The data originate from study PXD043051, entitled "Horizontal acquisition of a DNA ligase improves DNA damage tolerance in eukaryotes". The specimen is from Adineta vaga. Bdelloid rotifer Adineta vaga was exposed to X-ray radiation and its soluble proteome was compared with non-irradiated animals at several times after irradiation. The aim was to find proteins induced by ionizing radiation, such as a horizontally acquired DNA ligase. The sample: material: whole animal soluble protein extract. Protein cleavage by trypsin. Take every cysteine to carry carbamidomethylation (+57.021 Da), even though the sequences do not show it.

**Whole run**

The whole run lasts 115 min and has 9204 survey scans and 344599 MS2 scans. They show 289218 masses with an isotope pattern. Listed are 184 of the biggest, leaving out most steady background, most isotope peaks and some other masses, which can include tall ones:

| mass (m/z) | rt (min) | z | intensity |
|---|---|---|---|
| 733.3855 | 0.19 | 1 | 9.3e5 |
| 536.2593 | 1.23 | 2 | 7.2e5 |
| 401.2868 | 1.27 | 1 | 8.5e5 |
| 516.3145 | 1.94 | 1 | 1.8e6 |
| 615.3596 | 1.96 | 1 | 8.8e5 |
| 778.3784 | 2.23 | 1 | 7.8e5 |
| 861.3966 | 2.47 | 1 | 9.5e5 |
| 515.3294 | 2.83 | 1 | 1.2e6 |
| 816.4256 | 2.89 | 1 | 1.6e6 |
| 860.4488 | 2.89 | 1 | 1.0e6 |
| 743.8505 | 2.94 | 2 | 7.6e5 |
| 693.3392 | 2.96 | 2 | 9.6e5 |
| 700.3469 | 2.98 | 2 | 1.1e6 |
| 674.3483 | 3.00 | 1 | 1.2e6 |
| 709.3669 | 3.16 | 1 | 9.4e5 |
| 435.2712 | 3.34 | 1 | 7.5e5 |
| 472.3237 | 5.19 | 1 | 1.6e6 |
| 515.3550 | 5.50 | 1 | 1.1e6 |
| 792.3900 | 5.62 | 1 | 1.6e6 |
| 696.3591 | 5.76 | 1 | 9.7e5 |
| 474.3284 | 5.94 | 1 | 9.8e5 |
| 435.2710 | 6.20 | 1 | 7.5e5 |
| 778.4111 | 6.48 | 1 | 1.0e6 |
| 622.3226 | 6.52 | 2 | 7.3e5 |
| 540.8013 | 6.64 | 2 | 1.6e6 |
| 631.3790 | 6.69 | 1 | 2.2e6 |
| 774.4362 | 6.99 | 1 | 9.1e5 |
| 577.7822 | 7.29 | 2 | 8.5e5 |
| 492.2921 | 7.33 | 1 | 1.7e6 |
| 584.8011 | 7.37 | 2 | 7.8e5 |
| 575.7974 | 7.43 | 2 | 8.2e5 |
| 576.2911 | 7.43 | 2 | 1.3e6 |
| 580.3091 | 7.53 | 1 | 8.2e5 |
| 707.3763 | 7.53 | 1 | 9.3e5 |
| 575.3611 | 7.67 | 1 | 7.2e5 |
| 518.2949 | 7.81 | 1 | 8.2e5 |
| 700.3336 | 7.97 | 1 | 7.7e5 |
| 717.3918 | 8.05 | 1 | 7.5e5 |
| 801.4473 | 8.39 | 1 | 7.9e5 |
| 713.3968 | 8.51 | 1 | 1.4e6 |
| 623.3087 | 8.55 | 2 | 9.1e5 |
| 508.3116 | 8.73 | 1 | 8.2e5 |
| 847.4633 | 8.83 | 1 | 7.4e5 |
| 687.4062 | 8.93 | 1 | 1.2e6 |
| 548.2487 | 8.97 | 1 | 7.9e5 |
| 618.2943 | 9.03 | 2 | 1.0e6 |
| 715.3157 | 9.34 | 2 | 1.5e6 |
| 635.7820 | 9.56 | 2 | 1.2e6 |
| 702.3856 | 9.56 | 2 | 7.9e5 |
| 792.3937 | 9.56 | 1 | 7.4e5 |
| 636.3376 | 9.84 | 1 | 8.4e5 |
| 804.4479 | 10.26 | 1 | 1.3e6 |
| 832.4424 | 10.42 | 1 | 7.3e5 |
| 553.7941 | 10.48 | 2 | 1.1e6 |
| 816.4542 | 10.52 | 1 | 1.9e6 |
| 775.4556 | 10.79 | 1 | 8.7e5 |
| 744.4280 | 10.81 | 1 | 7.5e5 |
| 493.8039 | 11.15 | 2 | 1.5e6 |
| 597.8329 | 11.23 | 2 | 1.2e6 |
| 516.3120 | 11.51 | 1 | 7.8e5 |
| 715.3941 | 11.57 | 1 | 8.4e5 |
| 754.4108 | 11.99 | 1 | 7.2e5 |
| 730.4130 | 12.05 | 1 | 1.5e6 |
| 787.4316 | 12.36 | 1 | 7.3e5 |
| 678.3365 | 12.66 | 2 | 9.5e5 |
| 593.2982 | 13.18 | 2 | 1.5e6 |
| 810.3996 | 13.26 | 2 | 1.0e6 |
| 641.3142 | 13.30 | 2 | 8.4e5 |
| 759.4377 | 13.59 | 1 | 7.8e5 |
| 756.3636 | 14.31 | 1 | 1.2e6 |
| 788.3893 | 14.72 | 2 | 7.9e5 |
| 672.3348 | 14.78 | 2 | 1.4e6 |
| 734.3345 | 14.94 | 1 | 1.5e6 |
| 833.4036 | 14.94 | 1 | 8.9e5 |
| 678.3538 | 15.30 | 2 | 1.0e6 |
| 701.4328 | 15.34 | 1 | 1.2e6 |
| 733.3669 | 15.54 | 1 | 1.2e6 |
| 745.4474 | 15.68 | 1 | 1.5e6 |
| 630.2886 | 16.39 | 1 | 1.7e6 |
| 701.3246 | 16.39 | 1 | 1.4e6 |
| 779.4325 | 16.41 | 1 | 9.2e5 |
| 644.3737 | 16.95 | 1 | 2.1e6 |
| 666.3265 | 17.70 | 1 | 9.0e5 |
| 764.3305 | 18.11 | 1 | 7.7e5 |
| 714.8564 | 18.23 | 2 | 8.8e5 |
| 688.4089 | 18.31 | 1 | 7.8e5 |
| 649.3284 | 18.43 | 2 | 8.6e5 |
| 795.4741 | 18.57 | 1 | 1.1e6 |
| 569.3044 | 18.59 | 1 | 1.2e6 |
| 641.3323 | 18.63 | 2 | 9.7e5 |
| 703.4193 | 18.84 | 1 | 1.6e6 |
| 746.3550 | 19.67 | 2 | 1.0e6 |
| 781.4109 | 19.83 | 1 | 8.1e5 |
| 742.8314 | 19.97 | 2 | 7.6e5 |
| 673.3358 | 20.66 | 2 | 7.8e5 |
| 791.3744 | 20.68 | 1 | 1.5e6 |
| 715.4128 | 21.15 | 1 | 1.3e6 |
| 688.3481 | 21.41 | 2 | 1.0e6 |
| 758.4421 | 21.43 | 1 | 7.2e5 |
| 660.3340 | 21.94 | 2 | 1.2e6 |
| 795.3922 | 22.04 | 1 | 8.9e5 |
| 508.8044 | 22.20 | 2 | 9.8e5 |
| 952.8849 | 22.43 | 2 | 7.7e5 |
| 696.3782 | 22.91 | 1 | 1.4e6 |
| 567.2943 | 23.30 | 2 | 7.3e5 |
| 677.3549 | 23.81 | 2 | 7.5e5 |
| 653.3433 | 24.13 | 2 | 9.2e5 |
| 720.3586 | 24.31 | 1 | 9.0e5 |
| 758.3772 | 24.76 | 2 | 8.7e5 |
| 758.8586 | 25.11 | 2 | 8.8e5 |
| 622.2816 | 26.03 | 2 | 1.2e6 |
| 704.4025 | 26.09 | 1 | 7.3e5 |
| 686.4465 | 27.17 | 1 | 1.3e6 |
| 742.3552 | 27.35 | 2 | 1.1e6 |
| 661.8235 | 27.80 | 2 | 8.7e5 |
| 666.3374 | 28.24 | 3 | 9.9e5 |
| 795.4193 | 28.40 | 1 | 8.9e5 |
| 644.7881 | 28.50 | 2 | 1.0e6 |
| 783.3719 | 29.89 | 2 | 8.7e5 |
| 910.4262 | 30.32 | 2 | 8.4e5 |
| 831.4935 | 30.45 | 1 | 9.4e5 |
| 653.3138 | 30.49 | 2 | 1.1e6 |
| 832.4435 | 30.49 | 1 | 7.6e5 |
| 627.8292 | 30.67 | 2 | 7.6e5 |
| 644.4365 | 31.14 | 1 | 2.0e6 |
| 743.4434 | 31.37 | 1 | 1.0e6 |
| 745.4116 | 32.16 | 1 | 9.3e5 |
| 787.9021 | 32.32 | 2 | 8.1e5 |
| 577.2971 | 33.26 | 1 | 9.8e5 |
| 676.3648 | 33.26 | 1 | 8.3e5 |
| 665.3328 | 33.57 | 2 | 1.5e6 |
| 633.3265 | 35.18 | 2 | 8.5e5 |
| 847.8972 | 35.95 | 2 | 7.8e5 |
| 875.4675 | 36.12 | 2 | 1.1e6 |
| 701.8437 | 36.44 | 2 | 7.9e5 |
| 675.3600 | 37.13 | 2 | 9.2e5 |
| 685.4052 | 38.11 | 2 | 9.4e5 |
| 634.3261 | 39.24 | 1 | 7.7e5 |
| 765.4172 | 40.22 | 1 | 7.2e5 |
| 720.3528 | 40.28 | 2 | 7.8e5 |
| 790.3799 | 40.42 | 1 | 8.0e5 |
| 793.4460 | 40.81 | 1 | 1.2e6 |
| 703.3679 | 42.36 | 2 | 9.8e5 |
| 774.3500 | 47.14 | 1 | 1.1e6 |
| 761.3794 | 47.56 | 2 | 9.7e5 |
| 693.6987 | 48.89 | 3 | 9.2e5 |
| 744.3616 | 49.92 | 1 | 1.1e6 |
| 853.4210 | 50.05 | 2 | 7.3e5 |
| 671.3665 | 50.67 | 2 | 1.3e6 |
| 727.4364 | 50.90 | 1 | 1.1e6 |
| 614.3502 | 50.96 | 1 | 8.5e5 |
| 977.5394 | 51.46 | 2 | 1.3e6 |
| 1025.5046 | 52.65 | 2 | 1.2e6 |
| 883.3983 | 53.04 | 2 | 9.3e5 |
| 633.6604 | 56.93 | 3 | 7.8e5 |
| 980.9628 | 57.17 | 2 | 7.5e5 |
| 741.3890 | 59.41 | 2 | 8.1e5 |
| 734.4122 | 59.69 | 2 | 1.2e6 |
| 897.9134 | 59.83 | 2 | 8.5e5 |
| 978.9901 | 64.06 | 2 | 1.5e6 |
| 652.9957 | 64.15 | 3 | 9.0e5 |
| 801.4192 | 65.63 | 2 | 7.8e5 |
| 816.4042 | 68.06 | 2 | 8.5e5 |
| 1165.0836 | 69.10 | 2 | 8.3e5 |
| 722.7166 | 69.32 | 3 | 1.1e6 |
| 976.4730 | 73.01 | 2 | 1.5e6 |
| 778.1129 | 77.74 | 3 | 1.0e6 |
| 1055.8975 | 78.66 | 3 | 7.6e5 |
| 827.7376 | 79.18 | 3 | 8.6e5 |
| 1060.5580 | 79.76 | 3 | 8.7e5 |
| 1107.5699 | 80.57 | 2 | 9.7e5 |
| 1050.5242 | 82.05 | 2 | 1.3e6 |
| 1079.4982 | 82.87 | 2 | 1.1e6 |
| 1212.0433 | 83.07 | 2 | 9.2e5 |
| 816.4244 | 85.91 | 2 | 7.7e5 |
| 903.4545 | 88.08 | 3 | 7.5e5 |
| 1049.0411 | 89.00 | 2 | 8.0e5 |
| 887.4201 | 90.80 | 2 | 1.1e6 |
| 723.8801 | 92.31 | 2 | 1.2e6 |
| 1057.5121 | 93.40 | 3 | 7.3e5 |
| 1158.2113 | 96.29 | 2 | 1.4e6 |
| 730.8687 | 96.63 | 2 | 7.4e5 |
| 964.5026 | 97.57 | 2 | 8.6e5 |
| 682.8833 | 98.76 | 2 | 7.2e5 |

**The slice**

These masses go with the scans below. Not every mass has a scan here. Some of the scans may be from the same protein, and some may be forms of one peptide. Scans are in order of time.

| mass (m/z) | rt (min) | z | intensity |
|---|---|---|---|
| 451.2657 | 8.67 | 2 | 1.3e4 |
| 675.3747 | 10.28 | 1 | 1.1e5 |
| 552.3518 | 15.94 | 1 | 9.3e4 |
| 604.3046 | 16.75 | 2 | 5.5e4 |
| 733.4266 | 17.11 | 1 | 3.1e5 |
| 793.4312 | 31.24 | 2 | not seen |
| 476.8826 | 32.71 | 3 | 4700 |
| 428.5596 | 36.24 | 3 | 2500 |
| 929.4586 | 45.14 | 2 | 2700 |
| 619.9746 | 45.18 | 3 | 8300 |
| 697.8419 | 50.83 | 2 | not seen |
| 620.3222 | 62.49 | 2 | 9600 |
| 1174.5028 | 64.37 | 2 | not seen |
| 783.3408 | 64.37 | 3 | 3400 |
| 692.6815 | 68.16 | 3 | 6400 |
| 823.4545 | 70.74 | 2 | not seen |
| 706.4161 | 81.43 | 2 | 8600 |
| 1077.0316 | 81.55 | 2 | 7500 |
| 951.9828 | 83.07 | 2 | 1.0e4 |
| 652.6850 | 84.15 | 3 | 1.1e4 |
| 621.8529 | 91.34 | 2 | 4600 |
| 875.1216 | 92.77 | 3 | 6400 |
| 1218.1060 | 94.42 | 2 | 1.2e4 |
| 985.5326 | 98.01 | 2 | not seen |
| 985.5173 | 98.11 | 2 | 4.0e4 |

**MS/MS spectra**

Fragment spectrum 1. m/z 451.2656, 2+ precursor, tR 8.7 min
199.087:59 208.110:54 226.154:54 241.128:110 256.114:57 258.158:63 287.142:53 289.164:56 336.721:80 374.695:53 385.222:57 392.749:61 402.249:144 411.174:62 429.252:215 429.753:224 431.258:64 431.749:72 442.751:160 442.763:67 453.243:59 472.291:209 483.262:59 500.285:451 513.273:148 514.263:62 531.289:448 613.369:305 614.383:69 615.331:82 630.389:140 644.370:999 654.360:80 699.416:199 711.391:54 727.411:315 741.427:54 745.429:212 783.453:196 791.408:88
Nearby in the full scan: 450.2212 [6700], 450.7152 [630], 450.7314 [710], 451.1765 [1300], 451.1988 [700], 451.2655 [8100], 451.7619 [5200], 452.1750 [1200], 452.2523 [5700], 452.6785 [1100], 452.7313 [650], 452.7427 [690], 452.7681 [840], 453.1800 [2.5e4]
Best match: RTLENIR, probability 0.85; or TRIELNR, probability 0.10
Different peptides fit this precursor.
Annotation for the first candidate:
y5 644.37
b4 500.29
y4 531.29
b6 727.41
y6 745.43
a4 472.29
a6 699.42
parent-NH3 2+ 442.75
y4-H2O 513.27
y3 402.25
b2-NH3 241.13
b2 258.16
y4-NH3 514.26
b4-NH3 483.26
y3-NH3 385.22

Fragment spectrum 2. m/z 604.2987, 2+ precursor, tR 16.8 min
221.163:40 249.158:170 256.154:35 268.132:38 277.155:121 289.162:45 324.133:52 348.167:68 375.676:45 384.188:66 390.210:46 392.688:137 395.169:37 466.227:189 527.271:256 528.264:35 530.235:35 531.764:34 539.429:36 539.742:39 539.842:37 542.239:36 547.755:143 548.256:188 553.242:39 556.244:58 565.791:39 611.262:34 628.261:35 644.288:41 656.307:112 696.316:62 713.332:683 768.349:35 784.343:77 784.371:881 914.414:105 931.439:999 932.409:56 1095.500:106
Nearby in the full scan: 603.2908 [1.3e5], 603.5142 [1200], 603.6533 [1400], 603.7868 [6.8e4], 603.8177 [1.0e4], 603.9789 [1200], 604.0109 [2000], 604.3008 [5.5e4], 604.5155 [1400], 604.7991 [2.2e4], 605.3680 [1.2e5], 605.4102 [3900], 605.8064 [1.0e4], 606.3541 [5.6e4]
Best match: LYFAGEHTNR, probability 0.99
Source protein: SWIRM domain-containing protein (IZO911_LOCUS31509, A0A819I1D1, Adineta steineri)
Annotation:
y8 931.44
y7 784.37
y6 713.33
y4 527.27
y8 2+ 466.23
y9 2+ isotope 548.26
a2 249.16
y9 2+ 547.76
y7 2+ 392.69
b2 277.16
y5 656.31
y8-NH3 914.41
y6-H2O 2+ 348.17
int(GEH) 324.13
y3 390.21
y2 289.16
int(AGEH) 395.17

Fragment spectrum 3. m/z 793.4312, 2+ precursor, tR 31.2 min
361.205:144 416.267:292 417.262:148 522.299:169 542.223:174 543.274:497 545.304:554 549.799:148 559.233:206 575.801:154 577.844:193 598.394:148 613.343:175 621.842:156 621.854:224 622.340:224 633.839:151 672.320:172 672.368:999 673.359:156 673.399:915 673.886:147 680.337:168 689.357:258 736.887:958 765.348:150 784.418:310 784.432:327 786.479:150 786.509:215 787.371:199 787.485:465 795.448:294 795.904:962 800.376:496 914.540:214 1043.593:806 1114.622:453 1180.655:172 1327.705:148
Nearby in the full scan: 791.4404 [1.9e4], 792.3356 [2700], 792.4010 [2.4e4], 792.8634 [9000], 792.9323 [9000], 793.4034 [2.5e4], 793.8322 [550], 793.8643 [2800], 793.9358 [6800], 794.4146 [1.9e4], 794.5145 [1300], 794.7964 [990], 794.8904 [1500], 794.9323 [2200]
Best match: unidentified

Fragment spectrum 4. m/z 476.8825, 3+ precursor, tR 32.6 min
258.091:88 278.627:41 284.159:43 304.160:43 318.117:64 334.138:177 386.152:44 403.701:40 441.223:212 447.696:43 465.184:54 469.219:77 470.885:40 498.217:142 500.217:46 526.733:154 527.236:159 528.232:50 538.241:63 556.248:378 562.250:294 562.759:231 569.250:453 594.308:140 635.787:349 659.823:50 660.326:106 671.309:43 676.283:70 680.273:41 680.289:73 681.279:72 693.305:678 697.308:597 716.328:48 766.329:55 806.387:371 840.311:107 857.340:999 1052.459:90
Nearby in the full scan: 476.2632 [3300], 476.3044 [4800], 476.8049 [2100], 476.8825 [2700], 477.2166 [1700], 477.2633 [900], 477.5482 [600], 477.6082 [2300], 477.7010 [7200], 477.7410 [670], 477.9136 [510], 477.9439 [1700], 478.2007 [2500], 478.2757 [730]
Best match: SAFADMLHDHER, probability 0.99
Source protein: Protein arginine N-methyltransferase domain-containing protein (VCS650_LOCUS19144, A0A814MV35, Adineta steineri)
Annotation:
y5 693.31
y4 556.25
y6 806.39
y10 2+ 635.79
y9 2+ 562.25
y3 441.22
int(FAD) 334.14
y8 2+ isotope 527.24
y8 2+ 526.73
y8 1052.46
y7 2+ 469.22
y5-NH3 676.28
y4-H2O 538.24
y2 304.16
y11 2+ 671.31
y4 2+ 278.63
y6 2+ 403.70
parent-H2O 3+ 470.89

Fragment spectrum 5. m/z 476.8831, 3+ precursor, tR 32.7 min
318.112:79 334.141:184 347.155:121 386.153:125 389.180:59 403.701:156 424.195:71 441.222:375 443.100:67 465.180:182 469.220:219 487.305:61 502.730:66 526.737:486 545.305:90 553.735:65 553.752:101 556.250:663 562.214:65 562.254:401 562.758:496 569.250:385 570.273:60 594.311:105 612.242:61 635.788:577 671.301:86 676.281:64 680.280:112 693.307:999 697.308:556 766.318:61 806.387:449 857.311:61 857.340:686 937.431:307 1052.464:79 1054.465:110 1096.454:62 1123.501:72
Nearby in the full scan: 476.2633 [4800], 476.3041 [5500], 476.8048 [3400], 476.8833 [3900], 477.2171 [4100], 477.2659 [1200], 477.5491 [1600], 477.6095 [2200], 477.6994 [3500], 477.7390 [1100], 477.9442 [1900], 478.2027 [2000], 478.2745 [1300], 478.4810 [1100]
The same precursor as scan 4 and at about the same time. Shared peaks include scan 4's y6, y6 2+, y7 2+, y8, y8 2+, y9 2+, y10 2+ and y11 2+.
Best match: SAFADMLHDHER, probability 0.99
Source protein: Protein arginine N-methyltransferase domain-containing protein (VCS650_LOCUS19144, A0A814MV35, Adineta steineri)
Annotation:
y5 693.31
y4 556.25
y10 2+ 635.79
y9 2+ isotope 562.76
y8 2+ 526.74
y6 806.39
y9 2+ 562.25
y3 441.22
y7 937.43
y7 2+ 469.22
int(FAD) 334.14
int(FADM) 465.18
y6 2+ 403.70
y5 2+ 347.16
y11 2+ 671.30
int(ADM) 318.11
y8 1052.46
y9 1123.50
y3-NH3 424.20
y9-NH3 2+ 553.74
y5-NH3 676.28

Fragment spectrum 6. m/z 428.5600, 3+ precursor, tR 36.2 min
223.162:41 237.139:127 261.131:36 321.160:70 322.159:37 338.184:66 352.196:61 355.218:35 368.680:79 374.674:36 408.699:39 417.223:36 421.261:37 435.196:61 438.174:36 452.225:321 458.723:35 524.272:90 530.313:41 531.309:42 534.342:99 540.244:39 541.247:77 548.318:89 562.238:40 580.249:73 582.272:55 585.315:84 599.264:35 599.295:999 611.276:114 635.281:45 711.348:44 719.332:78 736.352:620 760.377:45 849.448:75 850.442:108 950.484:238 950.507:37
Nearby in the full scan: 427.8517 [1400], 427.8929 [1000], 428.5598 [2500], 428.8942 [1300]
Best match: HVPTIHFNYR, probability 0.99
Source protein: coproporphyrinogen oxidase (EDS130_LOCUS11245, A0A814BJ88, Adineta ricciae)
Annotation:
y4 599.30
y5 736.35
y3 452.23
y7 950.48
y8 2+ 524.27
b5 548.32
y5 2+ 368.68
y5-NH3 719.33
y2 338.18
int(TIH) 352.20
y3-NH3 435.20
y4-NH3 582.27
b5-H2O 530.31
int(HFNY) 562.24
b4-H2O 417.22

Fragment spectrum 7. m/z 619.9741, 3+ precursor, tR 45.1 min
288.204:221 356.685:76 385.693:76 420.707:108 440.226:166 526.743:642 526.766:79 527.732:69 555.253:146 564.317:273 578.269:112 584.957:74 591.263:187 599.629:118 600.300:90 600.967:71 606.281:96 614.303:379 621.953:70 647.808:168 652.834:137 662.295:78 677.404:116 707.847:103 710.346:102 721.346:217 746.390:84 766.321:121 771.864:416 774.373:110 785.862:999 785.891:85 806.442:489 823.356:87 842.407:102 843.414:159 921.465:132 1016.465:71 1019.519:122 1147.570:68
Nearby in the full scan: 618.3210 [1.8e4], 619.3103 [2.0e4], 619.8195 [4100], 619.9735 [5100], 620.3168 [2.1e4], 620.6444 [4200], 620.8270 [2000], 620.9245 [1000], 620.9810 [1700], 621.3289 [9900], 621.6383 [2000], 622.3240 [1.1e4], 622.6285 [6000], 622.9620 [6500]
Best match: PRGEDREPDELFEIR, probability 0.99
Source protein: Protein arginine N-methyltransferase domain-containing protein (VCS650_LOCUS19144, A0A814MV35, Adineta steineri)
Annotation:
b13 2+ 785.86
b9 2+ 526.74
y6 806.44
parent-NH3 3+ 614.30
y4 564.32
y2 288.20
b12 2+ 721.35
b10 2+ 591.26
b11 2+ 647.81
b4 440.23
b5 555.25
y7 921.47
y5 677.40
y12 2+ 774.37
b7 2+ 420.71
b14 2+ 842.41
y9 1147.57

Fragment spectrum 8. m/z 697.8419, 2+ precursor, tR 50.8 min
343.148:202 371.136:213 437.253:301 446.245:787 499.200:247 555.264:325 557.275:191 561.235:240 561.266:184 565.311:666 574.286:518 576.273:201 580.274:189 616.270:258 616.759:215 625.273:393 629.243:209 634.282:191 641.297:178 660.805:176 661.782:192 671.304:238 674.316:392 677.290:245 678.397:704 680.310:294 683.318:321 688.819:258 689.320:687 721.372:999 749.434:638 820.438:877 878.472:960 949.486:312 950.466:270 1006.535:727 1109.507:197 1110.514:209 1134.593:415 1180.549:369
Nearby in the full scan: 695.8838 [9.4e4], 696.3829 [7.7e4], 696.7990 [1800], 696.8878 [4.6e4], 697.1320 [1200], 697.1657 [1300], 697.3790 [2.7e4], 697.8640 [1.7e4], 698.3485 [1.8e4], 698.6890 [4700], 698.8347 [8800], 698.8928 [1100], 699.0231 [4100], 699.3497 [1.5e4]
Best match: ITACEVFQPMAK, probability 0.99
Source protein: Protein arginine N-methyltransferase domain-containing protein (VCS650_LOCUS19144, A0A814MV35, Adineta steineri)
Annotation:
y6 721.37
y7 820.44
y4 446.25
parent-NH3 2+ 689.32
b6 674.32
y10 1180.55
y9 2+ 555.26
y8 949.49
y9 isotope 1110.51
y9 1109.51
y5-NH3 557.28
y11 2+ 641.30

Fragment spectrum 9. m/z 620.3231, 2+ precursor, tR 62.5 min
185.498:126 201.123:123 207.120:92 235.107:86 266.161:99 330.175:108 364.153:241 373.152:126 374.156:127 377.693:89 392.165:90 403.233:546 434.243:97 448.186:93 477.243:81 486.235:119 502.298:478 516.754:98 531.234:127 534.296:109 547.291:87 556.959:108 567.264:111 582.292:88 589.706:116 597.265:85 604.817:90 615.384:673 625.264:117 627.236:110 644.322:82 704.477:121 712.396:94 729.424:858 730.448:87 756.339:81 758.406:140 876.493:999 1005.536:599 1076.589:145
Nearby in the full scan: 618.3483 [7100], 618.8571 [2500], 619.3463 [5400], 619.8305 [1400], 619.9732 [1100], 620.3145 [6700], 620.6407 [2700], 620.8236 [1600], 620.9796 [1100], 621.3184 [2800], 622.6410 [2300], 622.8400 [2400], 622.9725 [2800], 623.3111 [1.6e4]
Best match: YAEFNLVLDR, probability 0.99
Source protein: coproporphyrinogen oxidase (EDS130_LOCUS11245, A0A814BJ88, Adineta ricciae)
Annotation:
y7 876.49
y6 729.42
y5 615.38
y8 1005.54
y3 403.23
y4 502.30
b3 364.15
y9 1076.59
b5 625.26
y6-NH3 712.40
b2 235.11
a5 597.27

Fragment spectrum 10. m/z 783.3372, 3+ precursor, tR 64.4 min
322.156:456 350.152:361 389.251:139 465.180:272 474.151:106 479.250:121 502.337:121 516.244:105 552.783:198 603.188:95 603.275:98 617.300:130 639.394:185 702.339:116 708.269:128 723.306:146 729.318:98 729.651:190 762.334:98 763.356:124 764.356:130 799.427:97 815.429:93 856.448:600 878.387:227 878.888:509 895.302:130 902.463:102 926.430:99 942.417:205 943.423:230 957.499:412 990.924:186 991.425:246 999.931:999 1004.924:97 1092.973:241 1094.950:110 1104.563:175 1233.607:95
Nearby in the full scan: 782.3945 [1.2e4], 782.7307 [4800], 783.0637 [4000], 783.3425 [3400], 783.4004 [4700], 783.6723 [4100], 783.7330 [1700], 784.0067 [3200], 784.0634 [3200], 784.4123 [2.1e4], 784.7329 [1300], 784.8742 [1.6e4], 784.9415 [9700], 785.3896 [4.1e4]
Best match: YWDQDDEYEFTGCHLTVR[Methyl], probability 0.85
Source protein: SWIRM domain-containing protein (IZO911_LOCUS31509, A0A819I1D1, Adineta steineri)
Annotation:
y16 2+ 999.93
y7 856.45
a2 322.16
y8 957.50
b2 350.15
b3 465.18
y16-NH3 2+ 991.43
y17 2+ 1092.97
y14 2+ 878.39
y15 2+ 942.42
y9 2+ 552.78
y16-H2O 2+ 990.92
y5 639.39
y9 1104.56
y3 389.25
y10 2+ 617.30
b5 708.27
y12 2+ 763.36
y4 502.34
y8 2+ 479.25
int(DQDD) 474.15
y6 799.43
y10 1233.61

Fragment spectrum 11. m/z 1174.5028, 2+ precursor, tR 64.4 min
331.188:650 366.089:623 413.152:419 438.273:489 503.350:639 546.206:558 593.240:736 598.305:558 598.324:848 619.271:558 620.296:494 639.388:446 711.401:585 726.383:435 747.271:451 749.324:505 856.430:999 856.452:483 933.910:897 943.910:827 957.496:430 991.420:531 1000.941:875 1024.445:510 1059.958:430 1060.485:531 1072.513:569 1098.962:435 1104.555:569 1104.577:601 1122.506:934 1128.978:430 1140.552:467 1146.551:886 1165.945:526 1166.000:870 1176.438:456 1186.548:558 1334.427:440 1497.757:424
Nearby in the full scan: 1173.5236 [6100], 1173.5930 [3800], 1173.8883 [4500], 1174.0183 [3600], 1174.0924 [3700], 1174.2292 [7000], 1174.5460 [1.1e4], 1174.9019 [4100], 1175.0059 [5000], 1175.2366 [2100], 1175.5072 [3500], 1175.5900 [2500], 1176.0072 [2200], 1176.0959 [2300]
Best match: YWDQDDEYEFTGCHLTVR[Methyl], probability 0.35
Source protein: SWIRM domain-containing protein (IZO911_LOCUS31509, A0A819I1D1, Adineta steineri), if the peptide is right
Annotation:
y15-NH3 2+ 933.91
parent-NH3 2+ 1166.00
b4 593.24
y9 1104.56
y16-NH3 2+ 991.42
y7 856.45
y5 639.39
y8 957.50

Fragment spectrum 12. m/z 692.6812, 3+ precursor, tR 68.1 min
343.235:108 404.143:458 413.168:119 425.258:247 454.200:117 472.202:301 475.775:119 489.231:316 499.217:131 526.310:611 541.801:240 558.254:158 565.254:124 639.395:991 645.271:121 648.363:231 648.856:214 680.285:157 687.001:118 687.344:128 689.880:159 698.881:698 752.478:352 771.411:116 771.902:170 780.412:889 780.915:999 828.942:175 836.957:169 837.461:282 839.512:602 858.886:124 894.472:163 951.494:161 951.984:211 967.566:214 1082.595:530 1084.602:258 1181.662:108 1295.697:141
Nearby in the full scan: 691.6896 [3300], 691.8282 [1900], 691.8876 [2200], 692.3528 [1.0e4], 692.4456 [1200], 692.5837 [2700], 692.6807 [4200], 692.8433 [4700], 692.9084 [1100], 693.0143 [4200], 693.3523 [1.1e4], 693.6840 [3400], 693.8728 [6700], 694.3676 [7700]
Best match: SSNDLYTNVDQSIITHLR, probability 0.99
Source protein: Uncharacterized protein (XAT740_LOCUS55702, A0A816EWA6, Adineta ricciae)
Annotation:
y13 2+ isotope 780.92
y5 639.40
y13 2+ 780.41
y12 2+ 698.88
y4 526.31
y7 839.51
y9 1082.60
b4 404.14
y6 752.48
y14 2+ isotope 837.46
y3 425.26
y9 2+ 541.80
y11 2+ 648.36
y8 967.57
y13-NH3 2+ 771.90
y14 2+ 836.96
y15 2+ 894.47
y16 2+ 951.49
y12-H2O 2+ 689.88
b6 680.29
y11 1295.70
b5-H2O 499.22
y8-NH3 2+ 475.78
parent-NH3 3+ 687.00
y13-H2O 2+ 771.41
y10 1181.66

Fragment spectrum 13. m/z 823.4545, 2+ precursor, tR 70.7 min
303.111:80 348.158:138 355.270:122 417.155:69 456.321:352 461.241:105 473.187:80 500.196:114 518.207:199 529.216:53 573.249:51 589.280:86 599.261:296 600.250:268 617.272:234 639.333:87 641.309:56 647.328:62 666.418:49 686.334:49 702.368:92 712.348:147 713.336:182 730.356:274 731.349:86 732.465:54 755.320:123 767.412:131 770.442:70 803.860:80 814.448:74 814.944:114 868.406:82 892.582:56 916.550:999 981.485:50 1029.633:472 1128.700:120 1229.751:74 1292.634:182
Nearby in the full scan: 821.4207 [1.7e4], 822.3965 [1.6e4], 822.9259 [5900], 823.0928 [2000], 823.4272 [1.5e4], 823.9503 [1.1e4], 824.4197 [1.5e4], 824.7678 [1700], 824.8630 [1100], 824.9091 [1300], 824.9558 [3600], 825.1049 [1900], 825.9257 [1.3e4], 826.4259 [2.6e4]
Best match: ACANTVIPSYIPIVK, probability 0.99
Source protein: a variant or close relative of coproporphyrinogen oxidase (EDS130_LOCUS11245, A0A814BJ88, Adineta ricciae)
Annotation:
y8 916.55
y9 1029.63
y4 456.32
b6-H2O 599.26
b7 730.36
b6-NH3 600.25
b6 617.27
b5 518.21
b7-NH3 713.34
b7-H2O 712.35
int(PSY) 348.16
y10 1128.70
b5-H2O 500.20
parent-NH3 2+ 814.94
int(IPSY) 461.24
a6 589.28
b3 303.11
y11 1229.75
parent-H2O 2+ 814.45
b4 417.16
y6 732.47

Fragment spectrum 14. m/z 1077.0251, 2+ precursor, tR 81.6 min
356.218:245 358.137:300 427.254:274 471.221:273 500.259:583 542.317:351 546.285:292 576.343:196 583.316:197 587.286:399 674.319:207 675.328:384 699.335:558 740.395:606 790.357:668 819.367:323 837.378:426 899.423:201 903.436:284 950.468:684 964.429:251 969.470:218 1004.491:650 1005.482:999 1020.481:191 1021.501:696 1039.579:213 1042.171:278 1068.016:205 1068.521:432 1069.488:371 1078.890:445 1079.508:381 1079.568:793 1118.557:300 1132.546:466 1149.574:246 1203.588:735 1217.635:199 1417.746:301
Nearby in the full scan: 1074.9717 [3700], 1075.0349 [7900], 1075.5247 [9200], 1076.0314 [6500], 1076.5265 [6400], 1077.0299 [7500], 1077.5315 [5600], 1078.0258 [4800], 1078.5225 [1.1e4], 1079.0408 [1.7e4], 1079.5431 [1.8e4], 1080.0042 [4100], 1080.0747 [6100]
Best match: LLEACSYLAQTLDEDINGK, probability 0.99
Source protein: a variant or close relative of SWIRM domain-containing protein (IZO911_LOCUS31509, A0A819I1D1, Adineta steineri)
Annotation:
y11 1203.59
b9 1021.50
b8 950.47
y7 790.36
y9 1004.49
y10 1132.55
parent-NH3 2+ 1068.52
b7 837.38
b5 587.29
y6 675.33
b7-H2O 819.37
y5 546.29
y8 903.44
b4 427.25
b10 1149.57
b3 356.22
b6 674.32
parent-H2O 2+ 1068.02
y16 2+ 899.42
y18 2+ 1020.48

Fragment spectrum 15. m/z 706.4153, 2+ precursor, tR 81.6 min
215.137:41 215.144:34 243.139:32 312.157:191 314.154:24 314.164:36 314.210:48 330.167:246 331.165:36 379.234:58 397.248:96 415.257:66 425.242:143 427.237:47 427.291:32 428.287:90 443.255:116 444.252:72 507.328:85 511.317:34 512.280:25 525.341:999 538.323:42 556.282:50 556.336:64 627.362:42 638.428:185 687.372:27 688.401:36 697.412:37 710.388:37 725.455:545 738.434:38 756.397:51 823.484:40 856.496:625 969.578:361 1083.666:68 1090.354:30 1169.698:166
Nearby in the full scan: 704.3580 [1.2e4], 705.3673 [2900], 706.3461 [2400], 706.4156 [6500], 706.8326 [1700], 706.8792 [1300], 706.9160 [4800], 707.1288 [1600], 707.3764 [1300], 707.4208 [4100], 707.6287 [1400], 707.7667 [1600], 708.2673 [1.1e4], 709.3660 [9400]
Best match: IESILMSLPPLAK, probability 0.99
Source protein: coproporphyrinogen oxidase (EDS130_LOCUS11245, A0A814BJ88, Adineta ricciae)
Annotation:
y5 525.34
y8 856.50
y7 725.46
y9 969.58
b3 330.17
b3-H2O 312.16
y6 638.43
y11 1169.70
b4-H2O 425.24
b4 443.26
y4 428.29
a4 415.26
b5 556.34
int(PPLA) 379.23
b7-H2O 756.40
y3-NH3 314.21
b5-H2O 538.32
a2 215.14
parent-H2O 2+ 697.41
b6 687.37

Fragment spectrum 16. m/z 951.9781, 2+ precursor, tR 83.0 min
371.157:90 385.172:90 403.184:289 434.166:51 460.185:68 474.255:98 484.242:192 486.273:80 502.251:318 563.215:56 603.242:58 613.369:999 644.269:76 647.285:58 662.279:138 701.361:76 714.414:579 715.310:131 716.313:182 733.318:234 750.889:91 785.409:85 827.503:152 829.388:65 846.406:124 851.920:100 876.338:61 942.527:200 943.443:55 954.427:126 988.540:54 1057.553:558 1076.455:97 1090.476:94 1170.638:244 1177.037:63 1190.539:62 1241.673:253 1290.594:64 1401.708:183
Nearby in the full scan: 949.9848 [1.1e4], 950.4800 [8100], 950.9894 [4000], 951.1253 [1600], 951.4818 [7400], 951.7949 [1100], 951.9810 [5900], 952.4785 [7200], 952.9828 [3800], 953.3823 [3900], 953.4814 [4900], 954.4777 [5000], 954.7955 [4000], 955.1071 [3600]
Best match: no peptide assigned

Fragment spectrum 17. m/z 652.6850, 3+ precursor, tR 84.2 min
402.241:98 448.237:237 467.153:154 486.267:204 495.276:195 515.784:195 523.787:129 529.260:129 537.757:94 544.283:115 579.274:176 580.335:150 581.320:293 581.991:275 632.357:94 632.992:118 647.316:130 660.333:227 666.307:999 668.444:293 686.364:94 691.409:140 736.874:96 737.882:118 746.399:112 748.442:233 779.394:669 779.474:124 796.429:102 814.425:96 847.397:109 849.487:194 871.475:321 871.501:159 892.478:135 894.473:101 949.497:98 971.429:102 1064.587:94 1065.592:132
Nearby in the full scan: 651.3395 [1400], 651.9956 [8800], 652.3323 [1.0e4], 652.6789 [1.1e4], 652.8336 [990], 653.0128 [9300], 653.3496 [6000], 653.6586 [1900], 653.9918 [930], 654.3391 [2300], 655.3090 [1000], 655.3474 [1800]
Best match: IHVLDIGTGTGLLSMMAAR, probability 0.99
Source protein: Protein arginine N-methyltransferase domain-containing protein (VCS650_LOCUS19144, A0A814MV35, Adineta steineri)
Annotation:
y6 666.31
y7 779.39
y4 448.24
b7 748.44
b10-H2O 2+ 495.28
b8 849.49
y5 579.27
b12-H2O 2+ 580.34
b6 691.41
y8 892.48
b11-H2O 2+ 523.79
y9 949.50
b11 1064.59

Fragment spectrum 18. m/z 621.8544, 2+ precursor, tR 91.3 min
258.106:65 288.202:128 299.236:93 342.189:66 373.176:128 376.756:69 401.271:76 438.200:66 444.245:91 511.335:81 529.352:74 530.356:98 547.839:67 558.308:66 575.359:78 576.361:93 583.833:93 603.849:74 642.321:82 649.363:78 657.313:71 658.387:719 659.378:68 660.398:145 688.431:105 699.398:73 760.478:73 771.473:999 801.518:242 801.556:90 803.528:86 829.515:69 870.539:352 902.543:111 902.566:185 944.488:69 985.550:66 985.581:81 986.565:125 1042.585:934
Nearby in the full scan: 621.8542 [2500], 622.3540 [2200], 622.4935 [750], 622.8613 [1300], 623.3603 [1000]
Best match: SLGDVLEQLIR, probability 0.99
Source protein: SWIRM domain-containing protein (IZO911_LOCUS31509, A0A819I1D1, Adineta steineri)
Annotation:
y6 771.47
y9 1042.59
y5 658.39
y7 870.54
b4 373.18
y2 288.20
y4-H2O 511.34
y8 985.58
y4 529.35
int(EQ) 258.11

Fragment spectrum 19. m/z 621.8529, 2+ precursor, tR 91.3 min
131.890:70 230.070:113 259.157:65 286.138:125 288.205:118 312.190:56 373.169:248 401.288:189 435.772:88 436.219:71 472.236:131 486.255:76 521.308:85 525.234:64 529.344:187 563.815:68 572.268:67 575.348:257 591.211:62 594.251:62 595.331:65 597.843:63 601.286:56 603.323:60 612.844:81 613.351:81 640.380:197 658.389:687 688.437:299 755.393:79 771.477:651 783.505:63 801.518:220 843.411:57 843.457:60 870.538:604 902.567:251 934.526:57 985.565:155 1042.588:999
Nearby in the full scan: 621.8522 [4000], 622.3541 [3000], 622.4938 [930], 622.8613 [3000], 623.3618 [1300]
Same precursor as scan 18 and at about the same time. Shared peaks include scan 18's b4, y2, y4, y5, y6, y7, y8 and y9.
Best match: SLGDVLEQLIR, probability 0.99
Source protein: SWIRM domain-containing protein (IZO911_LOCUS31509, A0A819I1D1, Adineta steineri)
Annotation:
y9 1042.59
y5 658.39
y6 771.48
y7 870.54
b4 373.17
y5-H2O 640.38
y3 401.29
y4 529.34
y8 985.57
b5 472.24
int(LGD) 286.14
y2 288.21
y7 2+ 435.77
parent-H2O 2+ 612.84
parent-NH3 2+ 613.35

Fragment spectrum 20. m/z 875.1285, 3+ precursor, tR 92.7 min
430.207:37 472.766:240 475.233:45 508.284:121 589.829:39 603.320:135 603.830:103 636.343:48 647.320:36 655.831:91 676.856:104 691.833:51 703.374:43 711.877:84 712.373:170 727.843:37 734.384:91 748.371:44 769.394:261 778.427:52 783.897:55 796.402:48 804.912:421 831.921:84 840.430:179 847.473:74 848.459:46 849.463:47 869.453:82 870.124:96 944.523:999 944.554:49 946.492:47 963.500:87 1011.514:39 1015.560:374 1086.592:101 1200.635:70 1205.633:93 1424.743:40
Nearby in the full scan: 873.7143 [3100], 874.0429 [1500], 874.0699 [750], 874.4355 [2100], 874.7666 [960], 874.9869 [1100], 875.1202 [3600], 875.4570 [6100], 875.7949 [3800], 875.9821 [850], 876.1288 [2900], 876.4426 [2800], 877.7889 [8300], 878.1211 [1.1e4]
Best match: ILDWHIANLEFANAAPLNCLSLK, probability 0.99
Source protein: SWIRM domain-containing protein (IZO911_LOCUS31509, A0A819I1D1, Adineta steineri)
Annotation:
y8 944.52
b14 2+ 804.91
y9 1015.56
b13 2+ 769.39
y8 2+ 472.77
b15 2+ 840.43
b12 2+ 712.37
b10 2+ 603.32
y9 2+ 508.28
b11 2+ 676.86
y10 1086.59
b10 1205.63
y6 734.38
b8 963.50
b15-NH3 2+ 831.92
parent-NH3 3+ 869.45
y7 847.47
y11 1200.64
b6 778.43
y12 2+ 636.34
b14-NH3 2+ 796.40
b7 849.46
b12-H2O 2+ 703.37

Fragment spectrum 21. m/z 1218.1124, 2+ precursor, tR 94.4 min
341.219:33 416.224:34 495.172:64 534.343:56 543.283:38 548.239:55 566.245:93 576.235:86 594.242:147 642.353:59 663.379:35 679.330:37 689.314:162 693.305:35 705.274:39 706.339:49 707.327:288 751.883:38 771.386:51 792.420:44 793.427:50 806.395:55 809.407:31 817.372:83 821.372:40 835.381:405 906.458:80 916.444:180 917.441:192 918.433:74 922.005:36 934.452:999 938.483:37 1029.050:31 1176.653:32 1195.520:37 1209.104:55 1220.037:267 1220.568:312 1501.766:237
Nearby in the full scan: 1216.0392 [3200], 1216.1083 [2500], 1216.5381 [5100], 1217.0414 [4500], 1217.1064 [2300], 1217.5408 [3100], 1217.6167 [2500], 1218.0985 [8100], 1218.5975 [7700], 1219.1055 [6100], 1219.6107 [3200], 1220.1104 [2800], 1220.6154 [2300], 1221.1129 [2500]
Best match: EYSDVLQVPDNGNVLEEFVIR, probability 0.90
Source protein: SWIRM domain-containing protein (IZO911_LOCUS31509, A0A819I1D1, Adineta steineri)
Annotation:
b8 934.45
b7 835.38
b6 707.33
y13 1501.77
b8-H2O isotope 917.44
b8-H2O 916.44
b6-H2O 689.31
b5 594.24
a5 566.25
b5-H2O 576.24
b7-H2O 817.37
a8 906.46
b4 495.17
y4 534.34
parent-H2O 2+ 1209.10
y6 792.42
a6 679.33
y5 663.38
int(VLQ) 341.22

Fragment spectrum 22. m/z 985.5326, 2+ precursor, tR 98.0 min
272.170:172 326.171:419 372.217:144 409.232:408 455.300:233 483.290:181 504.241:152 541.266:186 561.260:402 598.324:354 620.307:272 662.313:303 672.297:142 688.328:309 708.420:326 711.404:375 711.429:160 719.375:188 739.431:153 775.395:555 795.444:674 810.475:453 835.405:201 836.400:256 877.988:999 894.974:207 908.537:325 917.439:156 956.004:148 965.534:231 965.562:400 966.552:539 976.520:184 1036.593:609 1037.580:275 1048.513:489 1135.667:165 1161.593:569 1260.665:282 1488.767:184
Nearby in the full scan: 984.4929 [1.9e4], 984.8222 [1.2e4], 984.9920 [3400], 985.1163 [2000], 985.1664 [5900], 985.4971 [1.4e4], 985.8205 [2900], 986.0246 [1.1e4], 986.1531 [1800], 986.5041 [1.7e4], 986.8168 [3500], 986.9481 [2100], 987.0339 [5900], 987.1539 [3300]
Best match: N[Deamidated]VPLDFFVAGISSVIHPR isolated at M+1, probability 0.65; or NVPLDFFVAGISSVIHPR isolated at M+2, probability 0.25
Deamidation and a 13C precursor both add about 1 Da.
Source protein: coproporphyrinogen oxidase (EDS130_LOCUS11245, A0A814BJ88, Adineta ricciae)
Annotation for the first candidate:
y16 2+ 877.99
y7 795.44
y10 1036.59
int(PLD) 326.17
y3 409.23
y9 965.56
y6 708.42
y8 908.54
int(PLDFF) 620.31
parent-NH3 2+ 976.52
y9 2+ 483.29
y2 272.17
y11 1135.67

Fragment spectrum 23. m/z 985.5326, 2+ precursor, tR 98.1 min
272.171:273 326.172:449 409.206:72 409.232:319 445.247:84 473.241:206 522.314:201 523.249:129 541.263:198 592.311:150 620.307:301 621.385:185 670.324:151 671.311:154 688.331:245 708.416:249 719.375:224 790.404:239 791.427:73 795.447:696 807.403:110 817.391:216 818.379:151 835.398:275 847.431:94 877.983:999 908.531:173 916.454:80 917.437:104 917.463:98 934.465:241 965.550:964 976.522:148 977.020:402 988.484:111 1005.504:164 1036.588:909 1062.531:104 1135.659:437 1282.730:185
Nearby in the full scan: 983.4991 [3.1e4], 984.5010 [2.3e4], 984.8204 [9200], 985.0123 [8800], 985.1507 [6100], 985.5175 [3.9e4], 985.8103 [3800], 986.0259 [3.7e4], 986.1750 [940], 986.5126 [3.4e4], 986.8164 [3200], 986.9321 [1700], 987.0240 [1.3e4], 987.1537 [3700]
Best match: N[Deamidated]VPLDFFVAGISSVIHPR isolated at M+1, probability 0.85
Source protein: coproporphyrinogen oxidase (EDS130_LOCUS11245, A0A814BJ88, Adineta ricciae)
Annotation:
y16 2+ 877.98
y9 965.55
y10 1036.59
y7 795.45
int(PLD) 326.17
y11 1135.66
parent-NH3 2+ isotope 977.02
y3 409.23
int(PLDFF) 620.31
y2 272.17
y6 708.42
int(PLDFFV) 719.38
int(PLDF) 473.24
y4 522.31
y5 621.39
y12 1282.73
y8 908.53
parent-NH3 2+ 976.52
b8-NH3 isotope 917.46
b8-NH3 916.45

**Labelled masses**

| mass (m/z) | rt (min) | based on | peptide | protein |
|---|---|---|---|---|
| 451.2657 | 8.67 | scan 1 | RTLENIR | - |
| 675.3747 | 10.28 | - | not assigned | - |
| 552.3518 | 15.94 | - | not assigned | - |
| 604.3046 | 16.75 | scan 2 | LYFAGEHTNR | SWIRM domain-containing protein (A0A819I1D1) |
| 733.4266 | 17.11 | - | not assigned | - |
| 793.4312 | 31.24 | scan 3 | not assigned | - |
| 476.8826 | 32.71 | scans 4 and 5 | SAFADMLHDHER | Protein arginine N-methyltransferase domain-containing protein (A0A814MV35) |
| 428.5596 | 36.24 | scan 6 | HVPTIHFNYR | coproporphyrinogen oxidase (A0A814BJ88) |
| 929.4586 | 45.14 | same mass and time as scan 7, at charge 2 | PRGEDREPDELFEIR | Protein arginine N-methyltransferase domain-containing protein (A0A814MV35) |
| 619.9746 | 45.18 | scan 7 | PRGEDREPDELFEIR | Protein arginine N-methyltransferase domain-containing protein (A0A814MV35) |
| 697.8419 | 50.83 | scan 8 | ITACEVFQPMAK | Protein arginine N-methyltransferase domain-containing protein (A0A814MV35) |
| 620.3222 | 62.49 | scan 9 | YAEFNLVLDR | coproporphyrinogen oxidase (A0A814BJ88) |
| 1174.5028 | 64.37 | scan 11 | YWDQDDEYEFTGCHLTVR[Methyl] (only a guess) | SWIRM domain-containing protein (A0A819I1D1), if the peptide is right |
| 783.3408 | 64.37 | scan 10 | YWDQDDEYEFTGCHLTVR[Methyl] | SWIRM domain-containing protein (A0A819I1D1) |
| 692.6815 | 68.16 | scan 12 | SSNDLYTNVDQSIITHLR | Uncharacterized protein (A0A816EWA6) |
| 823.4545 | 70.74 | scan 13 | ACANTVIPSYIPIVK | a variant or close relative of coproporphyrinogen oxidase (A0A814BJ88) |
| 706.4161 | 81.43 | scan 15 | IESILMSLPPLAK | coproporphyrinogen oxidase (A0A814BJ88) |
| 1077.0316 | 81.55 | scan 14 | LLEACSYLAQTLDEDINGK | a variant or close relative of SWIRM domain-containing protein (A0A819I1D1) |
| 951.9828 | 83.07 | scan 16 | not assigned | - |
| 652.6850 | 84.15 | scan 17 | IHVLDIGTGTGLLSMMAAR | Protein arginine N-methyltransferase domain-containing protein (A0A814MV35) |
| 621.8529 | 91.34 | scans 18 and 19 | SLGDVLEQLIR | SWIRM domain-containing protein (A0A819I1D1) |
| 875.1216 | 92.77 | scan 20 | ILDWHIANLEFANAAPLNCLSLK | SWIRM domain-containing protein (A0A819I1D1) |
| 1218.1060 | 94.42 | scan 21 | EYSDVLQVPDNGNVLEEFVIR | SWIRM domain-containing protein (A0A819I1D1) |
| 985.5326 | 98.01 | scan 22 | N[Deamidated]VPLDFFVAGISSVIHPR isolated at M+1 (uncertain) | coproporphyrinogen oxidase (A0A814BJ88) |
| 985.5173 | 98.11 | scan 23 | N[Deamidated]VPLDFFVAGISSVIHPR isolated at M+1 | coproporphyrinogen oxidase (A0A814BJ88) |

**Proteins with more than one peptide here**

- Scans 2, 10, 14, 18, 19, 20 and 21: 6 peptides of SWIRM domain-containing protein (IZO911_LOCUS31509, A0A819I1D1, Adineta steineri) or of its close relatives. Scan 11 may belong here too.
- Scans 4, 5, 7, 8 and 17: 4 peptides of Protein arginine N-methyltransferase domain-containing protein (VCS650_LOCUS19144, A0A814MV35, Adineta steineri). These scans cover residues 2-16, 98-109, 205-223 and 237-248 of its 814 residues.
- Scans 6, 9, 13, 15, 22 and 23: 5 peptides of coproporphyrinogen oxidase (EDS130_LOCUS11245, A0A814BJ88, Adineta ricciae) or of its close relatives.